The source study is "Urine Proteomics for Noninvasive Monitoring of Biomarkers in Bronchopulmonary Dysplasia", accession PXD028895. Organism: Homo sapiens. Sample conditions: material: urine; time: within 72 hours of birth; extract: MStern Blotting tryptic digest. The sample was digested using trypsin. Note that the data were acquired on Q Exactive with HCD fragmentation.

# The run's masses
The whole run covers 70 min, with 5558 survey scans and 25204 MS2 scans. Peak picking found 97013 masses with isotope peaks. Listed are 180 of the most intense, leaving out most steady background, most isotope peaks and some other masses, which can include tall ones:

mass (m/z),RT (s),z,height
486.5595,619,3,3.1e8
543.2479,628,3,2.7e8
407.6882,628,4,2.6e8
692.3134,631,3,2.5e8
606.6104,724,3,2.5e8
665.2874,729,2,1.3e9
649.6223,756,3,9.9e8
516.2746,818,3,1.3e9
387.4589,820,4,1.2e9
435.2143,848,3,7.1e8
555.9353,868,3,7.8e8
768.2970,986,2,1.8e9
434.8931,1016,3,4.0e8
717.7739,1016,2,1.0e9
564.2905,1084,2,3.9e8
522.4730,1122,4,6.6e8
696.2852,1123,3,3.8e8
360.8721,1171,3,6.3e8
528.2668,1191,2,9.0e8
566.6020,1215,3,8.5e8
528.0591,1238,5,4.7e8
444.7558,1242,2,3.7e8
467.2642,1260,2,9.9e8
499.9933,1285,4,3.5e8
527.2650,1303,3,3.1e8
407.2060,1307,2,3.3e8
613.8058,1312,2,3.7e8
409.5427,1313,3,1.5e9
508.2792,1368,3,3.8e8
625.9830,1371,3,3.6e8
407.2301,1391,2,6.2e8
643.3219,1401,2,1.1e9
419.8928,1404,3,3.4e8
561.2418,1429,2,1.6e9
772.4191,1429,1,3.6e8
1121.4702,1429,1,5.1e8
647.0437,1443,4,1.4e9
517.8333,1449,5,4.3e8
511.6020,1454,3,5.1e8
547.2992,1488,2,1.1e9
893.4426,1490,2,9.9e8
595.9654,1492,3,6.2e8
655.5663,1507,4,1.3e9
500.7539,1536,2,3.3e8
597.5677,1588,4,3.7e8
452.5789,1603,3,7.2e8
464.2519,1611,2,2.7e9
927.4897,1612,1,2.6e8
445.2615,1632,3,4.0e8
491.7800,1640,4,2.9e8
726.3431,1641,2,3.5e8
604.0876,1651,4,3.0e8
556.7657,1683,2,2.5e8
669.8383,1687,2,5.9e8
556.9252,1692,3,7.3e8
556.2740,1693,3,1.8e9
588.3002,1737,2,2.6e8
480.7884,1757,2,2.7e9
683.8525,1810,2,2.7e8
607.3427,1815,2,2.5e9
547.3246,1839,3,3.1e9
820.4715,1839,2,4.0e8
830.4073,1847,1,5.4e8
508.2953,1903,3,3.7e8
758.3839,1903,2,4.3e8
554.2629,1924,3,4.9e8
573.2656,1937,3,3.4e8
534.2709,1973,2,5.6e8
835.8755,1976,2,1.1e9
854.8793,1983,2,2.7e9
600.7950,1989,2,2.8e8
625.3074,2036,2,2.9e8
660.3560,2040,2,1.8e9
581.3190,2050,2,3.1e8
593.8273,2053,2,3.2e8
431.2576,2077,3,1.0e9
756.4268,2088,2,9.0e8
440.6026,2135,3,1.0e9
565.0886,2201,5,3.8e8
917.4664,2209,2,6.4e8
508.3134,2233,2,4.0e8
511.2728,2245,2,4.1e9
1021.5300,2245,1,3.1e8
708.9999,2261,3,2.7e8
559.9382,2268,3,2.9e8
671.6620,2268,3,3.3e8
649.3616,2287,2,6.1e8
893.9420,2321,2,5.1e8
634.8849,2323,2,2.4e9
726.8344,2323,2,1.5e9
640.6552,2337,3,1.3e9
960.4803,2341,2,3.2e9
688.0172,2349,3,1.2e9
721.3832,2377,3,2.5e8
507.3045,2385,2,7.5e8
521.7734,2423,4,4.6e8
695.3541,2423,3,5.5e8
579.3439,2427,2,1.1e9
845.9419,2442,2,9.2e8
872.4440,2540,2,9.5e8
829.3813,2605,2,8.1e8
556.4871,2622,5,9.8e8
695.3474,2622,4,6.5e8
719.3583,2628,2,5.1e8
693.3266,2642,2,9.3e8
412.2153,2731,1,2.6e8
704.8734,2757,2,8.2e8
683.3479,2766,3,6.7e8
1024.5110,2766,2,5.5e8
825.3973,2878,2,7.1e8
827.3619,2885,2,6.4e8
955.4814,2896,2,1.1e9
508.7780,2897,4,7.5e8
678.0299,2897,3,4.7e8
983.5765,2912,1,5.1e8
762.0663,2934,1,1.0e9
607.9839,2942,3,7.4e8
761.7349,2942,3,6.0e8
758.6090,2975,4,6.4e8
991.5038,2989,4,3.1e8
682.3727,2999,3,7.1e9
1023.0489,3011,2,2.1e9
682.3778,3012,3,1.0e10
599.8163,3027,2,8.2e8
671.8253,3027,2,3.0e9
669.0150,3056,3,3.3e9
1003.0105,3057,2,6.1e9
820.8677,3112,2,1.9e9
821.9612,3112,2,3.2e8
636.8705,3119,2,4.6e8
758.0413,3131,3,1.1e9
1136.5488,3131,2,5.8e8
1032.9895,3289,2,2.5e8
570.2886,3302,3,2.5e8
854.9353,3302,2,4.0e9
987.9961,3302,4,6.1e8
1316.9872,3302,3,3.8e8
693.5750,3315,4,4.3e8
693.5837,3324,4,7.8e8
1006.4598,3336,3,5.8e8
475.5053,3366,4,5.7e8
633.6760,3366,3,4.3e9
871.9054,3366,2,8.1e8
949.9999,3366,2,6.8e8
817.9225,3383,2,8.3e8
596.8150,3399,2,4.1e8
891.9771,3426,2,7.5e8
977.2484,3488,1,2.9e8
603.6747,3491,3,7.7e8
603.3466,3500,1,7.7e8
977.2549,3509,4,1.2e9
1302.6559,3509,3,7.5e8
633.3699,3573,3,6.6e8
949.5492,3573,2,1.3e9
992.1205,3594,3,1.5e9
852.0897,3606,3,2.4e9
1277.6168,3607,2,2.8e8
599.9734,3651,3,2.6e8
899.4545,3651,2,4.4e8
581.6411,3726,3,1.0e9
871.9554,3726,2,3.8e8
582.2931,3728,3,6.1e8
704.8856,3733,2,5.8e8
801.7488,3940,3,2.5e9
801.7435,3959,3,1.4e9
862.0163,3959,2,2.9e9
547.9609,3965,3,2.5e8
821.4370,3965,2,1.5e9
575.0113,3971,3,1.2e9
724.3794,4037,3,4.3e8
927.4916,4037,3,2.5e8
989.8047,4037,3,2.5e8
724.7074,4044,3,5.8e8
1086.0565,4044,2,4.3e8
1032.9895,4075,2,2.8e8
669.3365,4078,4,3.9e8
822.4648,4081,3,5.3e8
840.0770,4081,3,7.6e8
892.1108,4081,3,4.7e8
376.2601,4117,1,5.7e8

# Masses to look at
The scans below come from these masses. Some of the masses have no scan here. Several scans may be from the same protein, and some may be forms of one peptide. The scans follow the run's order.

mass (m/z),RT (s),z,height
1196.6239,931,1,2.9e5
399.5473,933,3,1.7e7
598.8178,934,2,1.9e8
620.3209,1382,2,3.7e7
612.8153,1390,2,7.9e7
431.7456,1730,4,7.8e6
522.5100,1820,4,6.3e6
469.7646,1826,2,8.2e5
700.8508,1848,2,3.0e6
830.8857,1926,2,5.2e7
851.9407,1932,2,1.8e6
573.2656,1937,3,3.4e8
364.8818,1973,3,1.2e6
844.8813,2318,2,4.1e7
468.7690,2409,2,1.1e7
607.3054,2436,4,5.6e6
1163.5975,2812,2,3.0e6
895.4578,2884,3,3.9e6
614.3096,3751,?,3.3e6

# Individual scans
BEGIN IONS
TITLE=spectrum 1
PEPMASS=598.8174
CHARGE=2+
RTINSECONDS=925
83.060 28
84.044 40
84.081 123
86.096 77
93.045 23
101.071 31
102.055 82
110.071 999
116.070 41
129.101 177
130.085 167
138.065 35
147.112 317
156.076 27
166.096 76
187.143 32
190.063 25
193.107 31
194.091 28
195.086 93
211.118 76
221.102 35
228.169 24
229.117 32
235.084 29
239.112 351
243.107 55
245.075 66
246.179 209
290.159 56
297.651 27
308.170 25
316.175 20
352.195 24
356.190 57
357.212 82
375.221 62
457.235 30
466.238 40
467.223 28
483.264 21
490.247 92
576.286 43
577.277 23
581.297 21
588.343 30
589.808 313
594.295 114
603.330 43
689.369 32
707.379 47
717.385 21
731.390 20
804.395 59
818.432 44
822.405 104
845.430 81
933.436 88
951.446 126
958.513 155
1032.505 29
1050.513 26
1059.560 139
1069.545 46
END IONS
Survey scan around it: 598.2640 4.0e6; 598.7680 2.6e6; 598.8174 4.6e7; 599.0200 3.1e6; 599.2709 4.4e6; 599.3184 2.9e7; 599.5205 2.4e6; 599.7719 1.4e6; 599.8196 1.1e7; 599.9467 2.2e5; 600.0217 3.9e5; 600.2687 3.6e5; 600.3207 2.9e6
Matched peaks:
  84.044 imm. E-18
  84.081 imm. K-17
  86.096 imm. L/I
  101.071 imm. Q
  102.055 imm. E
  110.071 imm. H
  129.101 y(1)-18
  130.085 y(1)-17
  147.112 y(1)
  211.118 a(2)
  221.102 b(2)-18
  228.169 y(2)-18
  229.117 internal-ID
  239.112 b(2)
  243.107 internal-NQ
  245.075 internal-DE
  246.179 y(2)
  297.651 b(5)^2
  352.195 b(3)
  356.190 internal-LNQ
  357.212 y(3)-18
  375.221 y(3)
  457.235 internal-TLNQ
  466.238 b(4)
  467.223 b(8)-18^2
  490.247 y(4)
  576.286 b(5)-18
  589.808 parent-18^2
  594.295 b(5)
  603.330 y(5)
  689.369 b(6)-18
  707.379 b(6)
  731.390 y(6)
  804.395 b(7)-18
  822.405 b(7)
  845.430 y(7)
  933.436 b(8)-18
  951.446 b(8)
  958.513 y(8)
  1032.505 b(9)-18
  1050.513 b(9)
  1059.560 y(9)
ID: HTLNQIDEVK
Match confidence: confident
From: Alpha-2-HS-glycoprotein (AHSG, P02765)

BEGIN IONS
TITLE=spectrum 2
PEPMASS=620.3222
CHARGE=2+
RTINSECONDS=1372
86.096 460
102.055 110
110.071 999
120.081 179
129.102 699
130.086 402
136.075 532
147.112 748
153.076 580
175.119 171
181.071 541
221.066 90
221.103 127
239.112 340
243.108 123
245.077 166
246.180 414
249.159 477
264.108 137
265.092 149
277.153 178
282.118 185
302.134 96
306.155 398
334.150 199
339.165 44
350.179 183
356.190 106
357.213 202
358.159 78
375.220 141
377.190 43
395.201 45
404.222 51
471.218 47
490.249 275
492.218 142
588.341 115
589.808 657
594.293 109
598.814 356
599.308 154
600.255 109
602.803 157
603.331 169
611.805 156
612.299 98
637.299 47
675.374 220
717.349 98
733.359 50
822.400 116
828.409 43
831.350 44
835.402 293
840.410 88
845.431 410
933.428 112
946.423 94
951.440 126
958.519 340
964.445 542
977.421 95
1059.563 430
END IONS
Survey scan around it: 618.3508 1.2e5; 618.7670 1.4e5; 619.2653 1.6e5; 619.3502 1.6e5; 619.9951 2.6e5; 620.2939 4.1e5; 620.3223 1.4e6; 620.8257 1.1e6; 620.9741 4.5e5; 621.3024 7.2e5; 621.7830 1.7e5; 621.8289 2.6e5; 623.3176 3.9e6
Against scan 1, the neutral mass is about 43.01 Da heavier. The peaks in common include scan 1's y(1), y(2), y(3), y(4), y(5), y(7), y(8) and y(9). Shifted by that mass: scan 1's b(2) to 282.118, b(3) to 395.201, b(5) to 637.299.
Matched peaks:
  86.096 imm. L/I
  102.055 imm. E
  110.071 imm. H
  129.102 y(1)-18
  130.086 y(1)-17
  147.112 y(1)
  153.076 a(1)
  181.071 b(1)
  243.108 internal-NQ
  245.077 internal-DE
  246.180 y(2)
  264.108 b(2)-18
  282.118 b(2)
  356.190 internal-LNQ
  357.213 y(3)-18
  358.159 internal-IDE
  375.220 y(3)
  377.190 b(3)-18
  395.201 b(3)
  471.218 internal-NQID
  490.249 y(4)
  492.218 b(4)-17
  603.331 y(5)
  611.805 parent-17^2
  637.299 b(5)
  733.359 b(6)-17
  828.409 y(7)-17
  845.431 y(7)
  958.519 y(8)
  977.421 b(8)-17
  1059.563 y(9)
ID: [Carbamyl]-HTLNQIDEVK
Match confidence: probable
From: Alpha-2-HS-glycoprotein (AHSG, P02765)

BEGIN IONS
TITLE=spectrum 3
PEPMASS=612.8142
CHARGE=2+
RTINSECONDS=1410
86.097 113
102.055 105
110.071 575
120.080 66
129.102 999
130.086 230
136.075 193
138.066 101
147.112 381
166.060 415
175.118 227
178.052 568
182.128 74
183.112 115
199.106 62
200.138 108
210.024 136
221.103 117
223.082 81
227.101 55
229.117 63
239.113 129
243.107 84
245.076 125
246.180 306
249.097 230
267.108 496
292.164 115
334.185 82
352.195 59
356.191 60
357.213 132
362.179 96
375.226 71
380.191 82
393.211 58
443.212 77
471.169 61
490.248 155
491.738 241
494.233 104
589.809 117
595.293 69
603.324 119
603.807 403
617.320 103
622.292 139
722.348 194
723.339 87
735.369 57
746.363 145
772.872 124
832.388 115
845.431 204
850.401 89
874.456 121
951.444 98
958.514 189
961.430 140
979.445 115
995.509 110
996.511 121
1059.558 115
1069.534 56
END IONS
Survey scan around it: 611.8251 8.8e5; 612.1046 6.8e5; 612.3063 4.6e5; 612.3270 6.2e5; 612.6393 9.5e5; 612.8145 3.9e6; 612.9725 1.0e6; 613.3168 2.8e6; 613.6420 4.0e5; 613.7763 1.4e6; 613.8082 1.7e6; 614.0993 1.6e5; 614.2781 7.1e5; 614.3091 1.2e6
Relative to scan 1, this peptide measures about 27.99 Da heavier. The peaks in common include scan 1's y(1), y(2), y(3), y(4), y(7), y(8) and y(9). Shifted by that mass: scan 1's b(2) to 267.108, b(3) to 380.191, b(4) to 494.233, b(5) to 622.292, b(6) to 735.369.
Matched peaks:
  86.097 imm. L/I
  102.055 imm. E
  110.071 imm. H
  129.102 y(1)-18
  130.086 y(1)-17
  138.066 a(1)
  147.112 y(1)
  166.060 b(1)
  229.117 internal-ID
  239.113 a(2)
  243.107 internal-NQ
  245.076 internal-DE
  246.180 y(2)
  249.097 b(2)-18
  267.108 b(2)
  352.195 a(3)
  356.191 internal-LNQ
  357.213 y(3)-18
  362.179 b(3)-18
  375.226 y(3)
  380.191 b(3)
  490.248 y(4)
  494.233 b(4)
  603.807 parent-18^2
  622.292 b(5)
  735.369 b(6)
  832.388 b(7)-18
  845.431 y(7)
  850.401 b(7)
  951.444 a(8)
  958.514 y(8)
  961.430 b(8)-18
  979.445 b(8)
  1059.558 y(9)
ID: [Formyl]-HTLNQIDEVK
Match confidence: probable
From: Alpha-2-HS-glycoprotein (AHSG, P02765)

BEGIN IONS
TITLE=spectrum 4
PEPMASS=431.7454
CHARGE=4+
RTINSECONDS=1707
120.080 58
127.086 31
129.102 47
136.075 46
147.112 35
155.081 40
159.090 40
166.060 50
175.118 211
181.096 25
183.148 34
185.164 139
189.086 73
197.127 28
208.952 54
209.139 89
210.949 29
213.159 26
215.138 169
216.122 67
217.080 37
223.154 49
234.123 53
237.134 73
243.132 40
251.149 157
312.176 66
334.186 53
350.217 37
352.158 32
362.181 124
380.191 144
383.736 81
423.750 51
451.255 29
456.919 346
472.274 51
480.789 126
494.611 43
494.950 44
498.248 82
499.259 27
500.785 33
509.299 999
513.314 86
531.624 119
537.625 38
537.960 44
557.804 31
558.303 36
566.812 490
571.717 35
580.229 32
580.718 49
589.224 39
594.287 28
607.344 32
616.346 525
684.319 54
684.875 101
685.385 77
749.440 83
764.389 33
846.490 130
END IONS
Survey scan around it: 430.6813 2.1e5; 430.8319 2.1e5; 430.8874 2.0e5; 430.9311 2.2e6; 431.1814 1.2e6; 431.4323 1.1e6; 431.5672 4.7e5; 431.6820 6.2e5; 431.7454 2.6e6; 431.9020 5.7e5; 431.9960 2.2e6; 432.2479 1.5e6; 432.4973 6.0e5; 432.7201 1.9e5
Matched peaks:
  127.086 internal-GP-28
  155.081 internal-GP
  175.118 y(1)
  209.139 internal-HV-28
  215.138 a(2)
  223.154 internal-LH-28
  237.134 internal-HV
  243.132 b(2)
  251.149 internal-LH
  350.217 internal-LHV
  352.158 internal-HVD
  362.181 internal-ELH-18
  380.191 internal-ELH
  383.736 y(6)^2
  423.750 y(7)-17^2
  456.919 y(12)^3
  472.274 y(8)-17^2
  480.789 y(8)^2
  494.611 y(13)^3
  494.950 y(13)^3 iso1
  500.785 y(9)-17^2
  509.299 y(9)^2
  513.314 y(4)
  537.625 y(14)^3
  537.960 y(14)^3 iso1
  557.804 y(10)-18^2
  558.303 y(10)-17^2
  566.812 y(10)^2
  607.344 y(11)-18^2
  616.346 y(11)^2
  684.875 y(12)^2
  749.440 y(6)-17
  764.389 b(7)
  846.490 y(7)-17
ID: LELHVDGPPPRPQLR
Match confidence: confident
From: Alpha-1B-glycoprotein (A1BG, P04217)

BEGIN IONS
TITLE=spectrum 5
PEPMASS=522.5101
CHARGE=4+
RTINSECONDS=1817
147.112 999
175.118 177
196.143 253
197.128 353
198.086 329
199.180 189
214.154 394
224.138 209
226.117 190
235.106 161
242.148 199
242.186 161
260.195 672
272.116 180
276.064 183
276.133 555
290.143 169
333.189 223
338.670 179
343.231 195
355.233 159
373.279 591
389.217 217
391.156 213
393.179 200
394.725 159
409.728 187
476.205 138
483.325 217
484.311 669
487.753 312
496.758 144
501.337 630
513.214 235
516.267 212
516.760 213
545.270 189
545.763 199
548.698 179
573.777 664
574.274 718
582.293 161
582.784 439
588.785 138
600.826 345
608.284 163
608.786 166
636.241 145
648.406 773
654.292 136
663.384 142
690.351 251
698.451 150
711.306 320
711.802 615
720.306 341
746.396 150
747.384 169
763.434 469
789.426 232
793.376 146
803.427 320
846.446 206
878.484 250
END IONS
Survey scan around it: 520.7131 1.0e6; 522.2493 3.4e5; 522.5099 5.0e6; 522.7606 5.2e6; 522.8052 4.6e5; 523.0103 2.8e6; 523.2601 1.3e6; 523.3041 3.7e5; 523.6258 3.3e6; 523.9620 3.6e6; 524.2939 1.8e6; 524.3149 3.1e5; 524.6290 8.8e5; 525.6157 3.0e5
Matched peaks:
  147.112 y(1)
  214.154 a(2)
  224.138 b(2)-18
  242.148 b(2)
  242.186 y(2)-18
  260.195 y(2)
  276.064 internal-DC[Carbamidomethyl]
  276.133 internal-FQ
  338.670 b(5)-17^2
  355.233 internal-QLL
  373.279 y(3)
  389.217 internal-FQL
  391.156 internal-DFQ
  483.325 y(4)-18
  484.311 y(4)-17
  487.753 b(8)-18^2
  496.758 b(8)^2
  501.337 y(4)
  516.267 b(9)-18^2
  516.760 b(9)-17^2
  573.777 b(10)-18^2
  574.274 b(10)-17^2
  582.784 b(10)^2
  648.406 y(5)
  711.306 b(12)-18^2
  711.802 b(12)-17^2
  720.306 b(12)^2
  746.396 b(6)-18
  763.434 y(6)
  846.446 b(7)-17
ID: QLKEH[Carbamidomethyl]AVEGDC[Carbamidomethyl]DFQLLK
Match confidence: unlikely
Could also be: QLKEHAVEGD[Carbamidomethyl]C[Carbamidomethyl]DFQLLK, unlikely; QLKEHAVE[Carbamidomethyl]GDC[Carbamidomethyl]DFQLLK, unlikely; QLKE[Carbamidomethyl]HAVEGDC[Carbamidomethyl]DFQLLK, unlikely
From: Alpha-2-HS-glycoprotein (AHSG, P02765), if the peptide is right

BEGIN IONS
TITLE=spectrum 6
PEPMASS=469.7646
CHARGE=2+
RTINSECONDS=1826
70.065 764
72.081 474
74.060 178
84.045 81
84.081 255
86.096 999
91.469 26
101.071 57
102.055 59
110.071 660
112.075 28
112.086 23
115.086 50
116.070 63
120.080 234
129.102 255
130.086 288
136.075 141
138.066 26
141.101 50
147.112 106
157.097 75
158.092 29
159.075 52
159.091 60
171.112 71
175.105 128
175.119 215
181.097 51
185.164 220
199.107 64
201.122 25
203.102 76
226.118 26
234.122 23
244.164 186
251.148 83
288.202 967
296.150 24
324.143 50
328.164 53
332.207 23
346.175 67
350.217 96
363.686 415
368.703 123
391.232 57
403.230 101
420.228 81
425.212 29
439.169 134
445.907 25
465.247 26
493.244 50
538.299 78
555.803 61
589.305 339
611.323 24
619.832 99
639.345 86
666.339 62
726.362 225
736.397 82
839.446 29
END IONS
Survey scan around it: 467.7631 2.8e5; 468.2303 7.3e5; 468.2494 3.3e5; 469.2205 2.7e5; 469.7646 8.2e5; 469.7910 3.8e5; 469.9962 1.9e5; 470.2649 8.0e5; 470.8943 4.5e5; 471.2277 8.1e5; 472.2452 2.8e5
Matched peaks:
  72.081 imm. V
  86.096 imm. L/I
  110.071 imm. H
  112.086 imm. R-17
  158.092 y(1)-17
  159.091 imm. W
  175.119 y(1)
  185.164 a(2)
  251.148 internal-LH
  288.202 y(2)
  296.150 internal-HW-28
  324.143 internal-HW
  332.207 b(3)-18
  350.217 b(3)
  363.686 y(5)^2
  403.230 y(3)
  420.228 y(6)^2
  439.169 internal-HWD
  589.305 y(4)
  726.362 y(5)
  839.446 y(6)
ID: VLHWDLR
Match confidence: confident
From: Matrix remodeling-associated protein 8 (MXRA8, Q9BRK3)
Likely co-fragmented peptide: TTPTFFPK (2+, m/z 469.75): y(1) 147.112, b(2) 203.102, y(2) 244.164, y(3) 391.232, y(4) 538.299, y(5) 639.345, y(6) 736.397

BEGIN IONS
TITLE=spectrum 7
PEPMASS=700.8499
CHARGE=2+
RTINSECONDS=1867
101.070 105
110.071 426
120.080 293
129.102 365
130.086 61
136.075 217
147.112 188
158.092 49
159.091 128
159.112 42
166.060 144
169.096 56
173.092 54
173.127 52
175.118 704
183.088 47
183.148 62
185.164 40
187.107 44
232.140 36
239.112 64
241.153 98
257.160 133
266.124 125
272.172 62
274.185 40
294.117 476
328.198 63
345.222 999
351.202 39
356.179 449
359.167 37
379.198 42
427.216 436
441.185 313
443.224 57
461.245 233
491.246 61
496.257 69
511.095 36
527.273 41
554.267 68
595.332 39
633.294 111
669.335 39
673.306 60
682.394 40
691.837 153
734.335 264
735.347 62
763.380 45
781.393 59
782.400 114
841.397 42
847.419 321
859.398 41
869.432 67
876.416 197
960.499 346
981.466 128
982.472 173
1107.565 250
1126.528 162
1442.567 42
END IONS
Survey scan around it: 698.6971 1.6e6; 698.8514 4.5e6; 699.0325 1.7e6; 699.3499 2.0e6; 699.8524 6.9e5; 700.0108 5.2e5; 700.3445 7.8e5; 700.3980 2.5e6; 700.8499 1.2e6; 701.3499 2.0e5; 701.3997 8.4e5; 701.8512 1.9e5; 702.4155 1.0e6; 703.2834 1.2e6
Matched peaks:
  101.070 imm. Q
  110.071 imm. H
  120.080 imm. F
  158.092 y(1)-17
  166.060 b(1)
  175.118 y(1)
  232.140 y(2)
  266.124 a(2)
  294.117 b(2)
  441.185 b(3)
  461.245 y(4)
  554.267 b(4)
  633.294 y(6)
  691.837 parent-18^2
  734.335 y(7)
  847.419 y(8)
  960.499 y(9)
  1107.565 y(10)
ID: [Formyl]-HQFLLTGDTQGR
Match confidence: probable
From: Alpha-1B-glycoprotein (A1BG, P04217)

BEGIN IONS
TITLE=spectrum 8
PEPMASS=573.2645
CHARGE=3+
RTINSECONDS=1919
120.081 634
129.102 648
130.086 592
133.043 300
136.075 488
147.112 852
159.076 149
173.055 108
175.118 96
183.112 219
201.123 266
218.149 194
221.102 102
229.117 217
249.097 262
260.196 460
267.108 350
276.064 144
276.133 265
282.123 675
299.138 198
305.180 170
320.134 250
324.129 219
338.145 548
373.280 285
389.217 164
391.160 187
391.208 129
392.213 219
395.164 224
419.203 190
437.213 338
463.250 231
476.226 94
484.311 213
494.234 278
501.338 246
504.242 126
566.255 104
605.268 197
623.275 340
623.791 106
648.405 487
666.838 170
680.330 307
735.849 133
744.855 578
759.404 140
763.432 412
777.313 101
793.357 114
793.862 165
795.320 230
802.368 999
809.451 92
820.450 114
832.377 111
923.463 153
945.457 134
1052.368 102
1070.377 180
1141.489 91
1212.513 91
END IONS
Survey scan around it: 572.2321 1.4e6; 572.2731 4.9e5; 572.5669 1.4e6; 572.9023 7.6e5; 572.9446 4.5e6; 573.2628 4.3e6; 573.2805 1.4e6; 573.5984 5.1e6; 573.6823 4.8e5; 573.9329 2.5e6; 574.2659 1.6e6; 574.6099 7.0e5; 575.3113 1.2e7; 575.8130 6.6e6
Matched peaks:
  120.081 imm. F
  129.102 y(1)-18
  130.086 y(1)-17
  133.043 imm. C(cam)
  147.112 y(1)
  201.123 internal-VE-28
  229.117 internal-VE
  249.097 b(2)-18
  260.196 y(2)
  267.108 b(2)
  276.064 internal-C[Carbamidomethyl]D
  276.133 internal-FQ
  320.134 b(3)-18
  338.145 b(3)
  373.280 y(3)
  389.217 internal-FQL
  391.160 internal-DFQ
  419.203 b(4)-18
  437.213 b(4)
  484.311 y(4)-17
  501.338 y(4)
  504.242 internal-DFQL
  566.255 b(5)
  605.268 b(6)-18
  623.275 b(6)
  648.405 y(5)
  763.432 y(6)
  777.313 b(7)-18
  795.320 b(7)
  923.463 y(7)
  1052.368 b(9)-18
  1070.377 b(9)
ID: EHAVEGD[Carbamidomethyl]C[Carbamidomethyl]DFQLLK
Match confidence: likely
Could also be: EHAVE[Carbamidomethyl]GDC[Carbamidomethyl]DFQLLK, unlikely
From: Alpha-2-HS-glycoprotein (AHSG, P02765)

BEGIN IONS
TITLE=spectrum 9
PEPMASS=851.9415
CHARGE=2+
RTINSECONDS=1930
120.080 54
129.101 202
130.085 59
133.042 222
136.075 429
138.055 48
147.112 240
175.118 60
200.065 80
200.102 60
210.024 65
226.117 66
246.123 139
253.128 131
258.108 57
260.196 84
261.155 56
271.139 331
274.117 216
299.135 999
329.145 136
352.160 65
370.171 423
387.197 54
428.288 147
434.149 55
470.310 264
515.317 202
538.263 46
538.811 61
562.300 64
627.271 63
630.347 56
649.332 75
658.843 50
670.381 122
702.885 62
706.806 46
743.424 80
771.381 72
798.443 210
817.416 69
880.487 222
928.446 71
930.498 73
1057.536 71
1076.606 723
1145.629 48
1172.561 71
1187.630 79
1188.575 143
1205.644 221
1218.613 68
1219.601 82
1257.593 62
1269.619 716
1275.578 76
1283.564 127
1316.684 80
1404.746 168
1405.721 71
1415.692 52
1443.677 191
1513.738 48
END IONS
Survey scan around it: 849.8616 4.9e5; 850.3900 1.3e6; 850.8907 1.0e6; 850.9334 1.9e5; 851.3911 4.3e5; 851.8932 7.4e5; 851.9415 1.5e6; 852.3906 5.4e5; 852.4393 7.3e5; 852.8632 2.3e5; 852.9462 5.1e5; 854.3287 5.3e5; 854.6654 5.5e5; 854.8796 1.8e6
Matched peaks:
  129.101 y(1)-18
  130.085 y(1)-17
  147.112 y(1)
  200.065 b(2)
  200.102 internal-AQ
  258.108 internal-QE
  260.196 y(2)
  271.139 a(3)
  299.135 b(3)
  329.145 internal-AQE
  352.160 b(4)-18
  370.171 b(4)
  428.288 y(4)
  515.317 y(5)
  538.811 y(10)^2
  562.300 internal-PVHLD
  627.271 b(6)
  630.347 y(6)
  649.332 internal-PVHLDS
  658.843 y(12)-17^2
  702.885 y(13)^2
  743.424 y(7)
  880.487 y(8)
  1076.606 y(10)
  1187.630 y(11)-18
  1188.575 b(11)
  1205.644 y(11)
  1257.593 b(12)-18
  1275.578 b(12)
  1316.684 y(12)-17
  1404.746 y(13)
  1415.692 a(14)
  1443.677 b(14)
ID: [Formyl]-NGVAQEPVHLDSPAIK
Match confidence: probable
From: Alpha-1B-glycoprotein (A1BG, P04217)

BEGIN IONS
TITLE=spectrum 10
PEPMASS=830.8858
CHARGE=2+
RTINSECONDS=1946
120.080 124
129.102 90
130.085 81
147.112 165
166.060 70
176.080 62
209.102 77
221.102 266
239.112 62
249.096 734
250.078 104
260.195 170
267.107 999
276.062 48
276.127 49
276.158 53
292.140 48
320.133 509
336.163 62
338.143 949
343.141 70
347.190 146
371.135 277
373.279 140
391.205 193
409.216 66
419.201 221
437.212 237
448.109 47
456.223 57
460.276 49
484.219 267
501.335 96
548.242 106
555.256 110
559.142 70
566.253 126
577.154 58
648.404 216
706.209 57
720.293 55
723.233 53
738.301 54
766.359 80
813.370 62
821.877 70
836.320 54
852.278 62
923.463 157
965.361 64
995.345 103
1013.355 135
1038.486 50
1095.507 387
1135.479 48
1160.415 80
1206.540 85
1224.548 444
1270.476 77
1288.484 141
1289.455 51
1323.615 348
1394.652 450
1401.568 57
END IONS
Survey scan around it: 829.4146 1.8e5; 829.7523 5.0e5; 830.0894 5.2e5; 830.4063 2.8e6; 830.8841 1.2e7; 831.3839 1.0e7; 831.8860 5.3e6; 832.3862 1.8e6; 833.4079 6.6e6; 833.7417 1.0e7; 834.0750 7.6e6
Matched peaks:
  120.080 imm. F
  129.102 y(1)-18
  130.085 y(1)-17
  147.112 y(1)
  209.102 internal-HA
  239.112 a(2)
  249.096 b(2)-18
  260.195 y(2)
  267.107 b(2)
  276.062 internal-DC[Carbamidomethyl]
  320.133 b(3)-18
  338.143 b(3)
  373.279 y(3)
  409.216 a(4)
  419.201 b(4)-18
  437.212 b(4)
  448.109 internal-GDC[Carbamidomethyl]D
  501.335 y(4)
  548.242 b(5)-18
  566.253 b(5)
  648.404 y(5)
  720.293 b(7)-18
  738.301 b(7)
  766.359 y(13)^2
  821.877 parent-18^2
  923.463 y(7)
  995.345 b(9)-18
  1013.355 b(9)
  1038.486 y(8)
  1095.507 y(9)
  1160.415 b(10)
  1206.540 y(10)-18
  1224.548 y(10)
  1270.476 b(11)-18
  1288.484 b(11)
  1323.615 y(11)
  1394.652 y(12)
  1401.568 b(12)
ID: EHAVEGDC[Carbamidomethyl]DFQLLK
Match confidence: confident
From: Alpha-2-HS-glycoprotein (AHSG, P02765)

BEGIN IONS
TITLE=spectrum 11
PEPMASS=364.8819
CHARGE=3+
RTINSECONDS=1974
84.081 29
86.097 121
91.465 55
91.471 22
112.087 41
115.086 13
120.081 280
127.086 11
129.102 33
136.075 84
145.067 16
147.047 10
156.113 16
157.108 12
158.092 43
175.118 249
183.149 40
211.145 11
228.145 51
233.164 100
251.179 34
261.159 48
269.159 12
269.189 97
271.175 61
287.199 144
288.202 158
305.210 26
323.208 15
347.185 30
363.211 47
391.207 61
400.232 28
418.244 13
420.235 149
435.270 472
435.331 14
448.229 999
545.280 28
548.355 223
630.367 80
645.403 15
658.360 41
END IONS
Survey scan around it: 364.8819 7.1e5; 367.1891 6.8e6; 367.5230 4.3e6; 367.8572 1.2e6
Matched peaks:
  86.097 imm. L/I
  112.087 imm. R-17
  120.081 imm. F
  136.075 imm. Y
  157.108 y(1)-18
  158.092 y(1)-17
  175.118 y(1)
  183.149 internal-PL-28
  211.145 internal-PL
  228.145 b(2)
  233.164 internal-LF-28
  261.159 internal-LF
  271.175 y(2)-17
  288.202 y(2)
  323.208 y(5)^2
  363.211 a(3)
  391.207 b(3)
  418.244 y(3)-17
  420.235 a(4)
  435.270 y(3)
  448.229 b(4)
  545.280 b(5)
  548.355 y(4)
  630.367 a(6)
  645.403 y(5)
  658.360 b(6)
ID: RAYGPLFLR
Match confidence: confident
From: Matrix remodeling-associated protein 8 (MXRA8, Q9BRK3)

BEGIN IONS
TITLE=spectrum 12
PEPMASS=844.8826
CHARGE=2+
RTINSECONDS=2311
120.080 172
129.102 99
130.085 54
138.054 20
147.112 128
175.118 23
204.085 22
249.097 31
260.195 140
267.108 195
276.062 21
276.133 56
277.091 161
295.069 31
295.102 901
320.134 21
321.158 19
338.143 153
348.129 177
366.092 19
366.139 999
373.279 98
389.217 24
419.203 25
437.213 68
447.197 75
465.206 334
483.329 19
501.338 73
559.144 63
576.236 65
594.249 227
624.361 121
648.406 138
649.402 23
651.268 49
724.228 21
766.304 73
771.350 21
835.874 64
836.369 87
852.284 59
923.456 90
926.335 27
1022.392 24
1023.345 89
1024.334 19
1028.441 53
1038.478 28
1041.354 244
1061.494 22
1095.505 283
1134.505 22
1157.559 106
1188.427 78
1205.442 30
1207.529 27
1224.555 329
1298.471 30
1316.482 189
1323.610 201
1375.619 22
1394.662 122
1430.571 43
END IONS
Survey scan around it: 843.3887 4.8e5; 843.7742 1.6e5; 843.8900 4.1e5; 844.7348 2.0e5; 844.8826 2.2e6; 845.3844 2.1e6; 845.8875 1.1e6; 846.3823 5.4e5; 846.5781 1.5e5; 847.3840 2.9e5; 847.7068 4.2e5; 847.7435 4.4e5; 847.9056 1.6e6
Against scan 10, this peptide measures about 27.99 Da heavier. Shared peaks include scan 10's y(4), y(5), y(7), y(8), y(9), y(10), y(11) and y(12). Moved by the same mass: scan 10's b(2) to 295.102, b(3) to 366.139, b(4) to 465.206, b(5) to 594.249, b(7) to 766.304.
Matched peaks:
  120.080 imm. F
  129.102 y(1)-18
  130.085 y(1)-17
  147.112 y(1)
  260.195 y(2)
  267.108 a(2)
  276.062 internal-DC[Carbamidomethyl]
  276.133 internal-FQ
  277.091 b(2)-18
  295.102 b(2)
  338.143 a(3)
  348.129 b(3)-18
  366.139 b(3)
  373.279 y(3)
  389.217 internal-FQL
  437.213 a(4)
  447.197 b(4)-18
  465.206 b(4)
  483.329 y(4)-18
  501.338 y(4)
  576.236 b(5)-18
  594.249 b(5)
  648.406 y(5)
  651.268 b(6)
  766.304 b(7)
  835.874 parent-18^2
  836.369 parent-17^2
  923.456 y(7)
  926.335 b(8)
  1023.345 b(9)-18
  1038.478 y(8)
  1041.354 b(9)
  1095.505 y(9)
  1188.427 b(10)
  1207.529 y(10)-17
  1224.555 y(10)
  1298.471 b(11)-18
  1316.482 b(11)
  1323.610 y(11)
  1394.662 y(12)
ID: [Formyl]-EHAVEGDC[Carbamidomethyl]DFQLLK
Match confidence: probable
From: Alpha-2-HS-glycoprotein (AHSG, P02765)

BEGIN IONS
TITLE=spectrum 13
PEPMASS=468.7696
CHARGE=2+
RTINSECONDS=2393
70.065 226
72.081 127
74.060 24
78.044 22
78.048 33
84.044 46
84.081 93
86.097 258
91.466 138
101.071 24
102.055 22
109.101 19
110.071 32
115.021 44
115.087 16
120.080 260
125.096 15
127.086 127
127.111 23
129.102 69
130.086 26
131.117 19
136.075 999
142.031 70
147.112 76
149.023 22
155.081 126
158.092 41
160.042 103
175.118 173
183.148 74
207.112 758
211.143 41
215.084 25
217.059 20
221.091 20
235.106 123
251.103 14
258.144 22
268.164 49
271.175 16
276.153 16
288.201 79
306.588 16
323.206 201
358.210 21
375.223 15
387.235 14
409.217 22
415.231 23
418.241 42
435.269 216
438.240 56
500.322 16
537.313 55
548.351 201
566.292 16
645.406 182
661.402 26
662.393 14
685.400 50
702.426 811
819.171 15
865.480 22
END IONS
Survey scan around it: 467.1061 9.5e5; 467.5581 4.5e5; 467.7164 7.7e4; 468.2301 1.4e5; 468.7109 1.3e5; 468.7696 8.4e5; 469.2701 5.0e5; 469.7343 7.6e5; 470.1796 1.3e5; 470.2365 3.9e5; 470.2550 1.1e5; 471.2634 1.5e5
Relative to scan 11, this peptide measures about 156.10 Da lighter. Shared peaks include that scan's y(1), y(2), y(3), y(4), y(5) and y(5)^2. Moved by the same mass: scan 11's b(3) to 235.106 (b(2) here).
Matched peaks:
  70.065 imm. P
  86.097 imm. L/I
  120.080 imm. F
  127.086 internal-GP-28
  136.075 imm. Y
  155.081 internal-GP
  158.092 y(1)-17
  175.118 y(1)
  183.148 internal-PL-28
  207.112 a(2)
  211.143 internal-PL
  221.091 internal-YG
  235.106 b(2)
  268.164 internal-GPL
  271.175 y(2)-17
  288.201 y(2)
  323.206 y(5)^2
  358.210 internal-PLF
  415.231 internal-GPLF
  418.241 y(3)-17
  435.269 y(3)
  548.351 y(4)
  645.406 y(5)
  685.400 y(6)-17
  702.426 y(6)
  865.480 y(7)
ID: AYGPLFLR
Match confidence: confident
From: Matrix remodeling-associated protein 8 (MXRA8, Q9BRK3)

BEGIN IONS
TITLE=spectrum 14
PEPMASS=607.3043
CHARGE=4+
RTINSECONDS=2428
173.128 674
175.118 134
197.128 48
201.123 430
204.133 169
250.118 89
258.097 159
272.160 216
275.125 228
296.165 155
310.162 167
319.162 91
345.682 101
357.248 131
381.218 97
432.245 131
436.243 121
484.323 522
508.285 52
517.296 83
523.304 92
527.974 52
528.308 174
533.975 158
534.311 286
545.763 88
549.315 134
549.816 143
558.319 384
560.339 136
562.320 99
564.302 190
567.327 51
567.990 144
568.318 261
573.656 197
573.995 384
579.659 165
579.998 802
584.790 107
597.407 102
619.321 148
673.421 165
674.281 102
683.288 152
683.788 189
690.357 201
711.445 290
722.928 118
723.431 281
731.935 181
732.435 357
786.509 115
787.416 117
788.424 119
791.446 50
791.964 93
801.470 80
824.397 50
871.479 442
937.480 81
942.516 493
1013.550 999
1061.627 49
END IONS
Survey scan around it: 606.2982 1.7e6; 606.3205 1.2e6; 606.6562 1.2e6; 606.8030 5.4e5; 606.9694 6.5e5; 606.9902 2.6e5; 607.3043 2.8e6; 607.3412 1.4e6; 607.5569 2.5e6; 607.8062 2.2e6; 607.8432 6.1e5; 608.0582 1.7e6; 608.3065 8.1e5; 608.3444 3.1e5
Matched peaks:
  197.128 a(2)
  204.133 y(2)
  272.160 y(5)-17^2
  310.162 b(5)^2
  319.162 y(3)
  345.682 b(6)^2
  432.245 y(4)
  545.763 b(10)^2
  560.339 y(5)
  619.321 b(5)
  673.421 y(6)
  674.281 b(12)-18^2
  683.288 b(12)^2
  683.788 b(12)^2 iso1
  690.357 b(6)
  786.509 y(7)
  1061.627 y(9)
ID: [Gln->pyro-Glu]-QLKEHAVEGDC[Carbamidomethyl]DFQLLKLDGK
Match confidence: confident
From: Alpha-2-HS-glycoprotein (AHSG, P02765)
Likely co-fragmented peptide: TVAAC[Carbamidomethyl]NLPIVR (2+, m/z 607.34): y(1) 175.118, b(2) 201.123, y(4) 484.323, y(5) 597.407, y(6) 711.445, y(7) 871.479, y(8) 942.516, y(9) 1013.550

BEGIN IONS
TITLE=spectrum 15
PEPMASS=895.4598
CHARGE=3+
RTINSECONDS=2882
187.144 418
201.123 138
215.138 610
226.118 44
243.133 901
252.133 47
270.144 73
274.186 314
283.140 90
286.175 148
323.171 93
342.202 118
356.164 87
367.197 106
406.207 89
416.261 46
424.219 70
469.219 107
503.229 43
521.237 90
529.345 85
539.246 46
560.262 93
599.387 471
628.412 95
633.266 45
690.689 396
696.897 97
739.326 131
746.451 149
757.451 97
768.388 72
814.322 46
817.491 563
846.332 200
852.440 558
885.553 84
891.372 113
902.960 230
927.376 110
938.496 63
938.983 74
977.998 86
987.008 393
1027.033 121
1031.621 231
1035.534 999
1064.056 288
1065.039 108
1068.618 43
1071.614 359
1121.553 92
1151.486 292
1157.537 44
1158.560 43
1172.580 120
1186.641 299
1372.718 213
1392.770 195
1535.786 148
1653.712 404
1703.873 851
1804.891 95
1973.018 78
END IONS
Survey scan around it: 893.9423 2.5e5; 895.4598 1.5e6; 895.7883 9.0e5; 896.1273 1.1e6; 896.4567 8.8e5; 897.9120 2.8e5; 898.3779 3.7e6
Matched peaks:
  201.123 internal-VT
  215.138 a(2)
  243.133 b(2)
  252.133 internal-GPP
  270.144 internal-PAT
  323.171 internal-GPPA
  342.202 b(3)
  367.197 internal-PPAT
  416.261 y(4)
  529.345 y(5)
  628.412 y(6)
  633.266 internal-PAYWD
  757.451 y(7)
  768.388 y(13)^2
  852.440 y(15)^2
  885.553 y(8)
  902.960 y(16)^2
  977.998 y(18)-18^2
  987.008 y(18)^2
  1027.033 y(19)-17^2
  1035.534 y(19)^2
  1064.056 y(20)^2
  1071.614 y(10)
  1121.553 y(21)^2
  1186.641 y(11)
  1372.718 y(12)
  1535.786 y(13)
  1703.873 y(15)
  1973.018 y(18)
ID: LEVTDGPPATPAYWDGEKEVLAVAR
Match confidence: confident
From: Matrix remodeling-associated protein 8 (MXRA8, Q9BRK3)

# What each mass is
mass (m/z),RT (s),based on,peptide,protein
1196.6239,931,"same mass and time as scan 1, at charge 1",HTLNQIDEVK,AHSG
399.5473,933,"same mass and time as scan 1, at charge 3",HTLNQIDEVK,AHSG
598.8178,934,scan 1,HTLNQIDEVK,AHSG
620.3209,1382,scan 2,[Carbamyl]-HTLNQIDEVK,AHSG
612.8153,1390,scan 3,[Formyl]-HTLNQIDEVK,AHSG
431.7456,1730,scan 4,LELHVDGPPPRPQLR,A1BG
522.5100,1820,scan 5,QLKEH[Carbamidomethyl]AVEGDC[Carbamidomethyl]DFQLLK (only a guess),"AHSG, if the peptide is right"
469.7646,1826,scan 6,VLHWDLR,MXRA8
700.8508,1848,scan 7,[Formyl]-HQFLLTGDTQGR,A1BG
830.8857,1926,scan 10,EHAVEGDC[Carbamidomethyl]DFQLLK,AHSG
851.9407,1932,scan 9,[Formyl]-NGVAQEPVHLDSPAIK,A1BG
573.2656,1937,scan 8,EHAVEGD[Carbamidomethyl]C[Carbamidomethyl]DFQLLK (site uncertain),AHSG
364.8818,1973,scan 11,RAYGPLFLR,MXRA8
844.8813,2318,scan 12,[Formyl]-EHAVEGDC[Carbamidomethyl]DFQLLK,AHSG
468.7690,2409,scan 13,AYGPLFLR,MXRA8
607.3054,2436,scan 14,[Gln->pyro-Glu]-QLKEHAVEGDC[Carbamidomethyl]DFQLLKLDGK,AHSG
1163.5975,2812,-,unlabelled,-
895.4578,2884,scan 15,LEVTDGPPATPAYWDGEKEVLAVAR,MXRA8
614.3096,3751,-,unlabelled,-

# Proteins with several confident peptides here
- Scans 1, 2, 3, 8, 10, 12 and 14: 3 peptides of Alpha-2-HS-glycoprotein (AHSG, P02765). These scans cover residues 58-67 and 104-124 of its 367 residues. Scan 5 may belong here too.
- Scans 4, 7 and 9: 3 peptides of Alpha-1B-glycoprotein (A1BG, P04217). These scans cover residues 63-90 and 392-406 of its 495 residues.
- Scans 6, 11, 13 and 15: 4 peptides of Matrix remodeling-associated protein 8 (MXRA8, Q9BRK3). These scans cover residues 72-78, 154-178 and 232-240 of its 442 residues.